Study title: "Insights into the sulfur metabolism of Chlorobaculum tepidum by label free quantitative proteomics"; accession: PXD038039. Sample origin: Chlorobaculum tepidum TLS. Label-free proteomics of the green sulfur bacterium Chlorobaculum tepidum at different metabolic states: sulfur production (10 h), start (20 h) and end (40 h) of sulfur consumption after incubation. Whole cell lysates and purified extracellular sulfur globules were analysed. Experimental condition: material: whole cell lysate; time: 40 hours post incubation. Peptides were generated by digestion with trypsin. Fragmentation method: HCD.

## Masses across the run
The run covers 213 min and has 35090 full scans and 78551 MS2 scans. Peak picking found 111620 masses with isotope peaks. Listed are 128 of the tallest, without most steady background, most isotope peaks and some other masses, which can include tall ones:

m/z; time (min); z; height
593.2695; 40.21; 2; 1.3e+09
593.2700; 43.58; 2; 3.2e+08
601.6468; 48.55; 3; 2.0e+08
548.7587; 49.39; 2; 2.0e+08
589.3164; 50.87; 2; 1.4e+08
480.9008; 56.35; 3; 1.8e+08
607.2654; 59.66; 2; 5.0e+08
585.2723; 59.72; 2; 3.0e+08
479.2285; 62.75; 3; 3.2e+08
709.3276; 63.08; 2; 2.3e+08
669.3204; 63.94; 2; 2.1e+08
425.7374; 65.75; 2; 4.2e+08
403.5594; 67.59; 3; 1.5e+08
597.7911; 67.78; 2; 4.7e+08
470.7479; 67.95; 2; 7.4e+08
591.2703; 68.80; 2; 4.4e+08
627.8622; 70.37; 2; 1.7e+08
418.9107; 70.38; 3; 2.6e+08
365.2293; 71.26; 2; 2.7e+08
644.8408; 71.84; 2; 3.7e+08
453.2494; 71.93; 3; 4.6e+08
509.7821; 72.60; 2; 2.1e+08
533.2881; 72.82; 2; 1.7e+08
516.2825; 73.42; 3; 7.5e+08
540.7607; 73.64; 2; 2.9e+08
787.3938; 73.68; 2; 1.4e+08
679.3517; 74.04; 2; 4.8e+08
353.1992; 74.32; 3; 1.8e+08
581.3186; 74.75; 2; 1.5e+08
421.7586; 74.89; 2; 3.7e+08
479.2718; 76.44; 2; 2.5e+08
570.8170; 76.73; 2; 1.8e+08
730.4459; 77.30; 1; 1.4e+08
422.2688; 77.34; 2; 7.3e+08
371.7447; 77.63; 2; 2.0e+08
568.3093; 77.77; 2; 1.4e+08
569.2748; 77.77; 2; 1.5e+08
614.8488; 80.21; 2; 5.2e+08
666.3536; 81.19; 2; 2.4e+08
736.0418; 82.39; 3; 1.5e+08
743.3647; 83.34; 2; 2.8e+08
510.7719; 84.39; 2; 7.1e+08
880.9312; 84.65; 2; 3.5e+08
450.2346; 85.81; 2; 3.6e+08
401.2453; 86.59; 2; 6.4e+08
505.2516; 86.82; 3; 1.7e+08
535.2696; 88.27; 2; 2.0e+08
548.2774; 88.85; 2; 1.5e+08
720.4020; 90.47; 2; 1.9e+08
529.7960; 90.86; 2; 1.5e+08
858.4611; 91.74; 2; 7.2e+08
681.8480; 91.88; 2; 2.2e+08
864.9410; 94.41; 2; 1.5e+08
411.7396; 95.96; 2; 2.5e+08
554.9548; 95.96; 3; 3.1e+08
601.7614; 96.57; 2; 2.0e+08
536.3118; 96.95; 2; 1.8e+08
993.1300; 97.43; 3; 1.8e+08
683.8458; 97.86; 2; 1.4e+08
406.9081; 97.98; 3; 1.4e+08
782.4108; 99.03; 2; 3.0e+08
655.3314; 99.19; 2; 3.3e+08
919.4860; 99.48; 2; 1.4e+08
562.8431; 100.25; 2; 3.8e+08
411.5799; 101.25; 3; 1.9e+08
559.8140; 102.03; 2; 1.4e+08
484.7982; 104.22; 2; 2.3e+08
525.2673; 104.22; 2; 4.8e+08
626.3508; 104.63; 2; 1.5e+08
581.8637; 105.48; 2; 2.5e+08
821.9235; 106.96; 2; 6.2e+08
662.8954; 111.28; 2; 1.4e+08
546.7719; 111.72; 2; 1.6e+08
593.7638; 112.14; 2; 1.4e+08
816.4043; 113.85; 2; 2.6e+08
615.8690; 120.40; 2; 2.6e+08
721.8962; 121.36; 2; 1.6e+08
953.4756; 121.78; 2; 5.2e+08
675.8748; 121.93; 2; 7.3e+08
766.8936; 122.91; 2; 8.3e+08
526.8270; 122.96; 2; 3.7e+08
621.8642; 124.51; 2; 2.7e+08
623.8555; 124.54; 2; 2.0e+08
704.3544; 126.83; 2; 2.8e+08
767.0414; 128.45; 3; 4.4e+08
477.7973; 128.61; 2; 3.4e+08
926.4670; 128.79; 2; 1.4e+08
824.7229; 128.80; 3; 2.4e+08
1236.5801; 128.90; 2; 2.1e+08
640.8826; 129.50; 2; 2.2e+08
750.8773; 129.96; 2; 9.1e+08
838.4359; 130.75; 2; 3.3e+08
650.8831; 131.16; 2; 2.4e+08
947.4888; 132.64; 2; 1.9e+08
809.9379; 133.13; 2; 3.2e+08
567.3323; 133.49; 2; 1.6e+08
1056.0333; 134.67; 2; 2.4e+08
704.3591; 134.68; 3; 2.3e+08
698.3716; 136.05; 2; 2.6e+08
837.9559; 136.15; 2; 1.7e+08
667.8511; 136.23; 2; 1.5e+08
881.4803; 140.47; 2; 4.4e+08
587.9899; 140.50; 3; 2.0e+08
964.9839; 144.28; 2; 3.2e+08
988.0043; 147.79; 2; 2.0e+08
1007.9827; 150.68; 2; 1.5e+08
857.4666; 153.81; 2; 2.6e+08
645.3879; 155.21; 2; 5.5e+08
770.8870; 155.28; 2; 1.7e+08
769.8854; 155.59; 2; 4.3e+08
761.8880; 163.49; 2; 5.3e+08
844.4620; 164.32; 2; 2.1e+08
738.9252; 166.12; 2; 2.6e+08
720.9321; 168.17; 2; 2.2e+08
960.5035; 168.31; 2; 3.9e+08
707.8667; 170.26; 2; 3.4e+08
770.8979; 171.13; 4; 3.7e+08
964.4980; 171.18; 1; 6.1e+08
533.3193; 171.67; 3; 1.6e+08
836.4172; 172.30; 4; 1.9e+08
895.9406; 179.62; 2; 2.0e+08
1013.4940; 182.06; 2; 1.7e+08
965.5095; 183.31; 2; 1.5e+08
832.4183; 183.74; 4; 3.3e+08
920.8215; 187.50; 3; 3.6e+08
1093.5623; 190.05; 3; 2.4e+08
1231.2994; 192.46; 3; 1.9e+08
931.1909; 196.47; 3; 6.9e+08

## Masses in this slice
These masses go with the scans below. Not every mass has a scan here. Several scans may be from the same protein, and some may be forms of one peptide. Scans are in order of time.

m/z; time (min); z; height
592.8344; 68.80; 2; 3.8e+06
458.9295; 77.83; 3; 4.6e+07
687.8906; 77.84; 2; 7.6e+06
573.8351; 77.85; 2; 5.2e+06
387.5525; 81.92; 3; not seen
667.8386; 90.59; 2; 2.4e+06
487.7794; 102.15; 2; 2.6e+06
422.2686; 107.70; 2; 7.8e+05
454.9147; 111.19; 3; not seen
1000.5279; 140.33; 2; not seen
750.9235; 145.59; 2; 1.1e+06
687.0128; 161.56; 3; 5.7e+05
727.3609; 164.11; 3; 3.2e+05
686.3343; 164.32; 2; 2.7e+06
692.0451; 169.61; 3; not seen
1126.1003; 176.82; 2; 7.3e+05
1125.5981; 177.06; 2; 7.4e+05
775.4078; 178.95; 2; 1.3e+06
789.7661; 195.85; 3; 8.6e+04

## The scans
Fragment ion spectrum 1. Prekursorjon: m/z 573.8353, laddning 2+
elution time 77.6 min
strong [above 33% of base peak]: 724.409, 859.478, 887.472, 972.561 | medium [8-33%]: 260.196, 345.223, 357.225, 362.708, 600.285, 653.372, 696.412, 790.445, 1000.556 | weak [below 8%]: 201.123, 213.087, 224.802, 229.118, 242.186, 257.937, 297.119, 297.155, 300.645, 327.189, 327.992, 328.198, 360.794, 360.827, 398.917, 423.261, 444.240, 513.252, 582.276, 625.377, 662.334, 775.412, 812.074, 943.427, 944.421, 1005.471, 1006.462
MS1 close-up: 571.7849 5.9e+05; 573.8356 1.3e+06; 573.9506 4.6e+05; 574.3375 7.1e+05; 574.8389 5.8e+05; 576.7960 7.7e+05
Marked peaks: 260.196 -> y2 +IK; 423.261 -> y3 +Y; 790.445 -> y7; 201.123 -> b2 +SL; 357.225 -> b3 +R; 653.372 -> b6 +PQA; 327.189 -> b6^2+; 724.409 -> b7 +A; 362.708 -> b7^2+; 887.472 -> b8 +Y; 444.240 -> b8^2+; 1000.556 -> b9 +I; 242.186 -> y2-H2O; 625.377 -> a6; 696.412 -> a7; 859.478 -> a8; 972.561 -> a9; 297.155 -> internal-PQA
Best hit: SLRPQAAYIK
Reliability: secure
Source protein: Probable phosphoketolase (CT1524, Q8KCA0)

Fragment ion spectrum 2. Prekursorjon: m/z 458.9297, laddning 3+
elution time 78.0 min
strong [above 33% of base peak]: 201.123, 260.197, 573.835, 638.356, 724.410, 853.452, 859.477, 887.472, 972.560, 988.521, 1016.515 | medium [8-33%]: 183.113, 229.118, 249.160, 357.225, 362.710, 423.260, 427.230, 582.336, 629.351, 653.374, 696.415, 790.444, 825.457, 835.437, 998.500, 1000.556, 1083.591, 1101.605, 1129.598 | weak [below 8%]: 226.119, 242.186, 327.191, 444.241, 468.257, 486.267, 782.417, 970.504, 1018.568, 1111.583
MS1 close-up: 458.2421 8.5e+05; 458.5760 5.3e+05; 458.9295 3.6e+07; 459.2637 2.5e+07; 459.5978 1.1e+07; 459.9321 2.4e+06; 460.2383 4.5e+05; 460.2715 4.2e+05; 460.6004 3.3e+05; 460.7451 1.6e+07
Relative to scan 1, the neutral mass is about 228.11 Da heavier. The two peak together, so the shorter may have broken off the longer in the ion source. The peaks in common include scan 1's y2, y3 and y7.
Marked peaks: 260.197 -> y2 +IK; 423.260 -> y3 +Y; 790.444 -> y7; 573.835 -> y10^2+ +SLR; 638.356 -> y11^2+ +E; 229.118 -> b2 +VE; 242.186 -> y2-H2O; 629.351 -> y11-H2O^2+; 201.123 -> a2; 357.225 -> internal-SLR; 486.267 -> internal-ESLR
Best hit: VESLRPQAAYIK
Reliability: probable
Source protein: Probable phosphoketolase (CT1524, Q8KCA0)

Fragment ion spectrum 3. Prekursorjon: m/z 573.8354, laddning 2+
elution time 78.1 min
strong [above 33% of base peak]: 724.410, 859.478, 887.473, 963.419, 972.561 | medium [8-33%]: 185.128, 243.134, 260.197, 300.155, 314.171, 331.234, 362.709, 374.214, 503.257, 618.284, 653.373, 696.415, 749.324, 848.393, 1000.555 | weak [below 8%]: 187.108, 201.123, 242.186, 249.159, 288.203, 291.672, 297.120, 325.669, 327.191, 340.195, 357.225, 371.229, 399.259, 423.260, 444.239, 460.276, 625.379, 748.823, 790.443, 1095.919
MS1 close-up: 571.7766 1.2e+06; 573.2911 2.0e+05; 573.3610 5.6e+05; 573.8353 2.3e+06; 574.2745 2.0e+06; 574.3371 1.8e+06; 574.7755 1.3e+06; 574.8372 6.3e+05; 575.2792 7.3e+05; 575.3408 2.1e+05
The same precursor as scan 1. The peaks in common include scan 1's b7, b7^2+, b8, b8^2+, b9, y2, y3 and y7.
Marked peaks: 260.197 -> y2 +IK; 423.260 -> y3 +Y; 790.443 -> y7; 201.123 -> b2 +SL; 357.225 -> b3 +R; 291.672 -> b5^2+ +PQ; 653.373 -> b6 +A; 327.191 -> b6^2+; 724.410 -> b7 +A; 362.709 -> b7^2+; 887.473 -> b8 +Y; 444.239 -> b8^2+; 1000.555 -> b9 +I; 242.186 -> y2-H2O; 340.195 -> b3-NH3; 625.379 -> a6; 696.415 -> a7; 859.478 -> a8; 972.561 -> a9
Best hit: SLRPQAAYIK
Reliability: secure
Source protein: Probable phosphoketolase (CT1524, Q8KCA0)

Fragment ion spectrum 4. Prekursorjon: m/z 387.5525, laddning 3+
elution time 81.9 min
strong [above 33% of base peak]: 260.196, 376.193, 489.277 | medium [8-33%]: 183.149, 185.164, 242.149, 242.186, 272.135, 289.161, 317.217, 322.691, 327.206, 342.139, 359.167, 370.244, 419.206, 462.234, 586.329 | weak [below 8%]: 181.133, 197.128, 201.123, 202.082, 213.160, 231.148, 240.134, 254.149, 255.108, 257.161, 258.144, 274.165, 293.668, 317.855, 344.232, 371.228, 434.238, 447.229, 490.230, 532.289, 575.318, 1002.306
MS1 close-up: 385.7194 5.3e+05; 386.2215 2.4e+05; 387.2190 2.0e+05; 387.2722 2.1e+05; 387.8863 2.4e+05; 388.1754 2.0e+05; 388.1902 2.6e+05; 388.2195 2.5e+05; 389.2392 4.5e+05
Marked peaks: 289.161 -> y2 +NR; 376.193 -> y3 +S; 489.277 -> y4 +L; 586.329 -> y5 +P; 293.668 -> y5^2+; 242.186 -> b2 +LK; 371.228 -> b3 +E; 575.318 -> b5 +GF; 272.135 -> y2-NH3; 359.167 -> y3-NH3; 201.123 -> internal-LS; 202.082 -> internal-SN; 240.134 -> internal-KE-H2O; 258.144 -> internal-KE; 462.234 -> internal-KEGF
Best hit: LKEGFPLSNR
Reliability: secure
Source protein: Fido domain-containing protein (CT0678, Q8KEL0)

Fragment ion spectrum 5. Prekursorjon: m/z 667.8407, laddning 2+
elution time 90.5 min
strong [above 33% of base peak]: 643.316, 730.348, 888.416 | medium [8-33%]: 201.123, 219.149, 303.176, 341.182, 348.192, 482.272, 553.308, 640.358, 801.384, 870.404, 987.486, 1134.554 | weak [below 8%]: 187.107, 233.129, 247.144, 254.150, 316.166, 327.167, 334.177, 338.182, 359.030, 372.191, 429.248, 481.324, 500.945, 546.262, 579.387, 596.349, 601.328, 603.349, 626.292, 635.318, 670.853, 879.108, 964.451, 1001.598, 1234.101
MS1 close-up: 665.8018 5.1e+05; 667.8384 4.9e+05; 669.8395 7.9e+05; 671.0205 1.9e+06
Marked peaks: 303.176 -> y3 +AGR; 546.262 -> y6 +AGD; 643.316 -> y7 +P; 730.348 -> y8 +S; 801.384 -> y9 +A; 888.416 -> y10 +S; 987.486 -> y11 +V; 1134.554 -> y12 +F; 201.123 -> b2 +SL; 348.192 -> b3 +F; 626.292 -> y7-NH3; 870.404 -> y10-H2O; 429.248 -> b4-H2O; 187.107 -> internal-VS; 219.149 -> internal-FV-CO; 247.144 -> internal-FV; 316.166 -> internal-FVS-H2O; 327.167 -> internal-ASPA; 334.177 -> internal-FVS
Best hit: SLFVSASPAGDAGR
Reliability: secure
Source protein: Lycopene cyclase, putative (CT0180, Q8KFZ0)

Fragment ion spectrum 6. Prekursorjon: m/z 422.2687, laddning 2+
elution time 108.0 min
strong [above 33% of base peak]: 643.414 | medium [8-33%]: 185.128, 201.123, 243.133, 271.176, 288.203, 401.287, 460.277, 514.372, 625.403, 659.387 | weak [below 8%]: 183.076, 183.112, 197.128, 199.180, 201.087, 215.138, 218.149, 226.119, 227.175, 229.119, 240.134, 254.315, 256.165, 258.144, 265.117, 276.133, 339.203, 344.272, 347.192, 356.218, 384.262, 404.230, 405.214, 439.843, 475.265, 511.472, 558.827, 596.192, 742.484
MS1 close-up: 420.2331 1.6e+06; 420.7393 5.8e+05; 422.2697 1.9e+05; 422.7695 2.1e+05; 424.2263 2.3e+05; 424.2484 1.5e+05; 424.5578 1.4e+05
Marked peaks: 288.203 -> y2 +LR; 401.287 -> y3 +L; 514.372 -> y4 +L; 643.414 -> y5 +E; 742.484 -> y6 +V; 201.123 -> b2 +TV; 271.176 -> y2-NH3; 384.262 -> y3-NH3; 625.403 -> y5-H2O; 183.112 -> b2-H2O; 199.180 -> internal-LL-CO; 215.138 -> internal-EL-CO; 227.175 -> internal-LL; 229.119 -> internal-VE; 243.133 -> internal-EL; 356.218 -> internal-ELL
Best hit: TVELLLR
Reliability: secure
Source protein: Lycopene cyclase, putative (CT0180, Q8KFZ0)

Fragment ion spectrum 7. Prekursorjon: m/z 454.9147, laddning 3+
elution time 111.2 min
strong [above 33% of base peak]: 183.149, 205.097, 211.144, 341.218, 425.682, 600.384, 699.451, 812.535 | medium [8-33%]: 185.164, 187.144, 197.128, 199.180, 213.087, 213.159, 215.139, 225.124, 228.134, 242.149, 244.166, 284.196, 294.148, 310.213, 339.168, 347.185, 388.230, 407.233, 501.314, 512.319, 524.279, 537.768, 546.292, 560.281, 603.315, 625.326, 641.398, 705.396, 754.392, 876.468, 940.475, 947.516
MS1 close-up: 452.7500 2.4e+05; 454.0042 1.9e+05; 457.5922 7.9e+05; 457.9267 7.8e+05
Marked peaks: no ion series assigned
Best hit: no peptide assigned

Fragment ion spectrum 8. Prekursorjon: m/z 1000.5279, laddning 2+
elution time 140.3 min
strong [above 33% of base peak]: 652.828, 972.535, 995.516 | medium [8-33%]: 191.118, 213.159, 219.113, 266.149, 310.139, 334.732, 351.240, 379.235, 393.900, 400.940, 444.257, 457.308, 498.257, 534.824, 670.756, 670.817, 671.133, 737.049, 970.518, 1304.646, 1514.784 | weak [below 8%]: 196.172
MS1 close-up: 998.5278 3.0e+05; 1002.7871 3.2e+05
Marked peaks: 444.257 -> y4; 995.516 -> y9; 498.257 -> y9^2+; 1304.646 -> y12 +PPD; 652.828 -> y12^2+; 1514.784 -> y14 +PL; 219.113 -> b2 +AF; 191.118 -> a2; 266.149 -> internal-PAP; 310.139 -> internal-PPD; 379.235 -> internal-PAPL
Best hit: AFVPAPLPPDPPLEDTPAR
Reliability: probable
Source protein: Fido domain-containing protein (CT0678, Q8KEL0)

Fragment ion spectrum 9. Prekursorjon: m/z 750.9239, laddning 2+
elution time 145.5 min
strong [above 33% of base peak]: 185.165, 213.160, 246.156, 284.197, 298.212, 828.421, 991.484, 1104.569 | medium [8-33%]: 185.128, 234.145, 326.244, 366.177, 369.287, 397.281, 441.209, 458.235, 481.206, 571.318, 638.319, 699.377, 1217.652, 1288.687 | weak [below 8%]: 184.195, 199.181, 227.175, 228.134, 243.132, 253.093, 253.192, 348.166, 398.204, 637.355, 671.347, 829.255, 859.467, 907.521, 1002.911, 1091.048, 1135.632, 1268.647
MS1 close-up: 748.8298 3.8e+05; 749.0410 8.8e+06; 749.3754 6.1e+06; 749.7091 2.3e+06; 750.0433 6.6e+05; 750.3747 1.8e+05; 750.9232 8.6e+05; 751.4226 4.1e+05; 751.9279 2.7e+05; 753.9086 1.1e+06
Marked peaks: 246.156 -> y2 +AR; 458.235 -> y4 +PD; 571.318 -> y5 +L; 699.377 -> y6 +Q; 828.421 -> y7 +E; 991.484 -> y8 +Y; 1104.569 -> y9 +L; 1217.652 -> y10 +L; 1288.687 -> y11 +A; 213.160 -> b2 +VL; 284.197 -> b3 +A; 397.281 -> b4 +L; 441.209 -> y4-NH3; 185.165 -> a2; 369.287 -> a4; 185.128 -> internal-LA; 199.181 -> internal-LL-CO; 227.175 -> internal-LL; 298.212 -> internal-LAL
Best hit: VLALLYEQLPDAR
Reliability: secure
Source protein: Lycopene cyclase, putative (CT0180, Q8KFZ0)

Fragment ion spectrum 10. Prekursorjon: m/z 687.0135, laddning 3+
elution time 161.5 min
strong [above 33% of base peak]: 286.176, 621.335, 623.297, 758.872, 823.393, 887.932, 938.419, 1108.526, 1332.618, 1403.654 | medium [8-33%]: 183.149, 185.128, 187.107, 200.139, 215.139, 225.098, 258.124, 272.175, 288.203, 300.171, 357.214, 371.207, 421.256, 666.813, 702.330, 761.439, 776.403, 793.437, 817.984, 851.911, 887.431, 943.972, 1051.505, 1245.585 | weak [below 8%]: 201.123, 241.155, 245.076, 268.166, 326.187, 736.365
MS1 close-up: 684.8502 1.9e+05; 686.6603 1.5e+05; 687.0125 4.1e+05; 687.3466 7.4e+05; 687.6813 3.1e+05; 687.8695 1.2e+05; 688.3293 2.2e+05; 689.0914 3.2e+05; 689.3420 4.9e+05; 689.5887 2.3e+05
Marked peaks: 421.256 -> y3 +FVR; 621.335 -> y5 +AE; 736.365 -> y6 +D; 823.393 -> y7 +S; 938.419 -> y8 +D; 1051.505 -> y9 +L; 1108.526 -> y10 +G; 1245.585 -> y11 +H; 623.297 -> y11^2+; 1332.618 -> y12 +S; 666.813 -> y12^2+; 1403.654 -> y13 +A; 702.330 -> y13^2+; 758.872 -> y14^2+ +L; 851.911 -> y15^2+ +W; 887.431 -> y16^2+ +A; 943.972 -> y17^2+ +L; 286.176 -> b3 +TAL; 357.214 -> b4 +A; 268.166 -> b3-H2O; 185.128 -> internal-AL; 225.098 -> internal-SH; 258.124 -> internal-AW; 272.175 -> internal-WL-CO; 300.171 -> internal-WL; 371.207 -> internal-LAW; 887.932 -> y16^2+ isotope
Best hit: TALAWLASHGLDSDAEFVR
Reliability: secure
Source protein: Lycopene cyclase, putative (CT0180, Q8KFZ0)

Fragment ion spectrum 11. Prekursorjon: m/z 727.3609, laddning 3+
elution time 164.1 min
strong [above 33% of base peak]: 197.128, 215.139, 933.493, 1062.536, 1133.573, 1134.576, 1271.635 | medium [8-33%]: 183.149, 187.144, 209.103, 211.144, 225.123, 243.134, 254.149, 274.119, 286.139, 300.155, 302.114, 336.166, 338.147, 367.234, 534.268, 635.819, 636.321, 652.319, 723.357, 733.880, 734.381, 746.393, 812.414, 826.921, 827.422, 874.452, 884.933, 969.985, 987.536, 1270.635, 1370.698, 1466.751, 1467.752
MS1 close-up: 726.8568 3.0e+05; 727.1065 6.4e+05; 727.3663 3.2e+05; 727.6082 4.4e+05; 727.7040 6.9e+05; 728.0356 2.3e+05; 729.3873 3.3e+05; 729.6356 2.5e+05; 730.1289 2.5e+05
Marked peaks: 652.319 -> y4; 723.357 -> y5 +A; 933.493 -> y7 +PL; 1062.536 -> y8 +E; 1133.573 -> y9 +A; 1270.635 -> y10 +H; 635.819 -> y10^2+; 1466.751 -> y12 +PV; 733.880 -> y12^2+; 826.921 -> y13^2+ +W; 243.134 -> b2 +EL; 300.155 -> b3 +G; 225.123 -> b2-H2O; 215.139 -> a2; 183.149 -> internal-PL-CO; 197.128 -> internal-PV; 209.103 -> internal-HA; 211.144 -> internal-PL; 274.119 -> internal-DW-CO; 286.139 -> internal-GID; 302.114 -> internal-DW; 338.147 -> internal-HAE; 534.268 -> internal-PVHAE; 636.321 -> y10^2+ isotope; 827.422 -> y13^2+ isotope; 1134.576 -> y9 isotope; 1271.635 -> y10 isotope; 1467.752 -> y12 isotope
Best hit: ELGIDWPVHAEPLAWQYR
Reliability: probable
Source protein: Lycopene cyclase, putative (CT0180, Q8KFZ0)

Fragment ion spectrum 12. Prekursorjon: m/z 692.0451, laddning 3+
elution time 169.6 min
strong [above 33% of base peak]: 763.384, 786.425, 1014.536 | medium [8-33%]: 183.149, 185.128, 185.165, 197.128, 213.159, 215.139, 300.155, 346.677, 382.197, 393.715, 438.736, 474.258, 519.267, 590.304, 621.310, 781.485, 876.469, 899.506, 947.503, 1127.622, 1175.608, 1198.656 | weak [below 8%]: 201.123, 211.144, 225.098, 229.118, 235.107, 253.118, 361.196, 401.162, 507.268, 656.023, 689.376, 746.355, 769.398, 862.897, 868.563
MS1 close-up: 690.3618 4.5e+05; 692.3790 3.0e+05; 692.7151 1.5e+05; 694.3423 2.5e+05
Marked peaks: 361.196 -> y2 +WR; 519.267 -> y4 +GT; 590.304 -> y5 +A; 689.376 -> y6 +V; 786.425 -> y7 +P; 393.715 -> y7^2+; 899.506 -> y8 +L; 1014.536 -> y9 +D; 1127.622 -> y10 +L; 1198.656 -> y11 +A; 507.268 -> b5; 621.310 -> b6 +N; 346.677 -> b7^2+ +A; 763.384 -> b8 +A; 382.197 -> b8^2+; 876.469 -> b9 +I; 438.736 -> b9^2+; 947.503 -> b10 +A; 474.258 -> b10^2+; 1175.608 -> b12 +LD; 769.398 -> y7-NH3; 746.355 -> b8-NH3; 183.149 -> internal-LP-CO; 185.128 -> internal-AL; 197.128 -> internal-PV; 201.123 -> internal-LD-CO; 211.144 -> internal-LP; 229.118 -> internal-LD; 300.155 -> internal-ALD
Best hit: HANALNAAIALDLPVAGTWR
Reliability: secure
Source protein: Lycopene cyclase, putative (CT0180, Q8KFZ0)

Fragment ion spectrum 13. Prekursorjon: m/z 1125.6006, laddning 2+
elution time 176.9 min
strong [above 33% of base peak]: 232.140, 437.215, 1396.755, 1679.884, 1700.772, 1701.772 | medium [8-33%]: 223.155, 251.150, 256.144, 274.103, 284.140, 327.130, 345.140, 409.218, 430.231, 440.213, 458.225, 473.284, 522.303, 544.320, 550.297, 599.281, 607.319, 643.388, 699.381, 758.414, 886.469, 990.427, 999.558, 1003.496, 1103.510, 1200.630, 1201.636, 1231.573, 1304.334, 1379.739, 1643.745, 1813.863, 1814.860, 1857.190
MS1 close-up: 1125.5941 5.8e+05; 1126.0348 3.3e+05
Marked peaks: 232.140 -> y2 +GR; 473.284 -> y5 +GLA; 544.320 -> y6 +A; 643.388 -> y7 +V; 758.414 -> y8 +D; 886.469 -> y9 +Q; 999.558 -> y10 +L; 1200.630 -> y12 +SN; 1396.755 -> y14 +PV; 1679.884 -> y16 +PW; 458.225 -> b5; 1379.739 -> y14-NH3; 440.213 -> b5-H2O; 430.231 -> a5; 274.103 -> internal-SAD; 345.140 -> internal-SADA
Best hit: LSADALPWPVSNLQDVAGLAGR
Reliability: secure
Source protein: Lycopene cyclase, putative (CT0180, Q8KFZ0)

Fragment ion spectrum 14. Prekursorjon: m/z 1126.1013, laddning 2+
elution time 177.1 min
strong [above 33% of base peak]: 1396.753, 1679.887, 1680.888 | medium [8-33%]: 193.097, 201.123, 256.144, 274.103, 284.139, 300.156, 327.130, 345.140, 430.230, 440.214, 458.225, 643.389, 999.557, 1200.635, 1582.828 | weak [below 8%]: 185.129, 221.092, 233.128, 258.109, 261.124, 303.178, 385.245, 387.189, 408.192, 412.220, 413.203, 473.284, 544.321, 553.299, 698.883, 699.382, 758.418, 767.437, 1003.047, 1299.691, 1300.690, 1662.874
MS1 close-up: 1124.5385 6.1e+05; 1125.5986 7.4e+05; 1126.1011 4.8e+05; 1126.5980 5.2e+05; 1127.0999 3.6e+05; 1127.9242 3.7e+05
Marked peaks: 303.178 -> y3 +AGR; 473.284 -> y5 +GL; 544.321 -> y6 +A; 643.389 -> y7 +V; 758.418 -> y8 +D; 999.557 -> y10 +LQ; 1200.635 -> y12 +SN; 1299.691 -> y13 +V; 1396.753 -> y14 +P; 698.883 -> y14^2+; 1582.828 -> y15 +W; 1679.887 -> y16 +P; 201.123 -> b2 +LS; 387.189 -> b4 +AD; 458.225 -> b5 +A; 1662.874 -> y16-NH3; 440.214 -> b5-H2O; 553.299 -> b6-H2O; 430.230 -> a5; 185.129 -> internal-AL; 256.144 -> internal-PW-CO; 258.109 -> internal-ADA; 274.103 -> internal-SAD; 284.139 -> internal-PW; 300.156 -> internal-DAL; 345.140 -> internal-SADA; 699.382 -> y14^2+ isotope; 1300.690 -> y13 isotope; 1680.888 -> y16 isotope
Best hit: LSADALPWPVSNLQDVAGLAGR picked at isotope +1
Reliability: secure
Source protein: Lycopene cyclase, putative (CT0180, Q8KFZ0)

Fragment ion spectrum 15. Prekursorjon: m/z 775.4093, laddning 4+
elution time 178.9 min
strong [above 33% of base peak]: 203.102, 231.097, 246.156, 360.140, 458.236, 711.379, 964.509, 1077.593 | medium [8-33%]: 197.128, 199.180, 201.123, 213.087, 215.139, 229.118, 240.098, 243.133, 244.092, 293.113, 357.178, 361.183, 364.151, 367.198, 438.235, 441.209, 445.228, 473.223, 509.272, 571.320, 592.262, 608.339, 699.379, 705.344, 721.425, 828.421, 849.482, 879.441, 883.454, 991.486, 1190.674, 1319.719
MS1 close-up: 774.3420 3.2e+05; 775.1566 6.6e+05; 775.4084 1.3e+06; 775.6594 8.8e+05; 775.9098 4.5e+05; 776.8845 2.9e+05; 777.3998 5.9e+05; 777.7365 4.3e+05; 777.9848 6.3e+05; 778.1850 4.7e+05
Marked peaks: 246.156 -> y2 +AR; 361.183 -> y3 +D; 458.236 -> y4 +P; 571.320 -> y5 +L; 699.379 -> y6 +Q; 828.421 -> y7 +E; 991.486 -> y8 +Y; 229.118 -> b2 +EV; 592.262 -> b5 +YEA; 705.344 -> b6 +L; 441.209 -> y4-NH3; 201.123 -> a2; 364.151 -> internal-YEA
Best hit: EVYEALKQEYTDKVLALLYEQLPDAR picked at isotope +1
Reliability: probable
Source protein: Lycopene cyclase, putative (CT0180, Q8KFZ0)

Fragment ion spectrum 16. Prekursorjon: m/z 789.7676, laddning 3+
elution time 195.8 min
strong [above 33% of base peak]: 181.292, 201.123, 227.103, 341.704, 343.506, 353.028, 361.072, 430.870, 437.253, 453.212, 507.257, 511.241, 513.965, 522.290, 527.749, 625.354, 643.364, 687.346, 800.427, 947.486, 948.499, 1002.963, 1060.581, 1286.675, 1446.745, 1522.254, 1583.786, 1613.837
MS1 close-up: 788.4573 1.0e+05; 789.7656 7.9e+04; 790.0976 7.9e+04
Marked peaks: 437.253 -> y3 +YVR; 687.346 -> y5 +YS; 800.427 -> y6 +L; 947.486 -> y7 +F; 1060.581 -> y8 +L; 1286.675 -> y10 +PE; 643.364 -> b6; 507.257 -> y4-NH3; 625.354 -> b6-H2O; 201.123 -> a2; 227.103 -> internal-PE
Best hit: LDSITLLLPDPELFLYSYVR
Reliability: probable
Source protein: Fido domain-containing protein (CT0678, Q8KEL0)

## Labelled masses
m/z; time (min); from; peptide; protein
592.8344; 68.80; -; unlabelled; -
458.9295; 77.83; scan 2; VESLRPQAAYIK; CT1524
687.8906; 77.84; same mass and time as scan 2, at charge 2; VESLRPQAAYIK; CT1524
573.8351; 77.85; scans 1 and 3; SLRPQAAYIK; CT1524
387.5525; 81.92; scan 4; LKEGFPLSNR; Fido domain-containing protein (Q8KEL0)
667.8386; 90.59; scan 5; SLFVSASPAGDAGR; Lycopene cyclase, putative (Q8KFZ0)
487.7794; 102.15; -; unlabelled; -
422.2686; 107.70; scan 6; TVELLLR; Lycopene cyclase, putative (Q8KFZ0)
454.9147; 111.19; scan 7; unlabelled; -
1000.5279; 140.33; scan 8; AFVPAPLPPDPPLEDTPAR; Fido domain-containing protein (Q8KEL0)
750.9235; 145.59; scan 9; VLALLYEQLPDAR; Lycopene cyclase, putative (Q8KFZ0)
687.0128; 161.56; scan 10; TALAWLASHGLDSDAEFVR; Lycopene cyclase, putative (Q8KFZ0)
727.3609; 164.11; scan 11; ELGIDWPVHAEPLAWQYR; Lycopene cyclase, putative (Q8KFZ0)
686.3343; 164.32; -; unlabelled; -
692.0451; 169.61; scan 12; HANALNAAIALDLPVAGTWR; Lycopene cyclase, putative (Q8KFZ0)
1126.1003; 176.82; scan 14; LSADALPWPVSNLQDVAGLAGR picked at isotope +1; Lycopene cyclase, putative (Q8KFZ0)
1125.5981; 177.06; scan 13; LSADALPWPVSNLQDVAGLAGR; Lycopene cyclase, putative (Q8KFZ0)
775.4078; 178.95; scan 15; EVYEALKQEYTDKVLALLYEQLPDAR picked at isotope +1; Lycopene cyclase, putative (Q8KFZ0)
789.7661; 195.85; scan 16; LDSITLLLPDPELFLYSYVR; Fido domain-containing protein (Q8KEL0)

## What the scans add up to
- Scans 1, 2 and 3: 2 peptides of Probable phosphoketolase (CT1524, Q8KCA0). These scans cover residues 749-760 of its 791 residues.
- Scans 4, 8 and 16: 3 peptides of Fido domain-containing protein (CT0678, Q8KEL0). These scans cover residues 8-26, 40-59 and 111-120 of its 374 residues.
- Scans 5, 6, 9, 10, 11, 12, 13, 14 and 15: 8 peptides of Lycopene cyclase, putative (CT0180, Q8KFZ0). These scans cover residues 76-93, 132-153, 171-189, 205-224, 344-357, 385-410 and 479-485 of its 493 residues.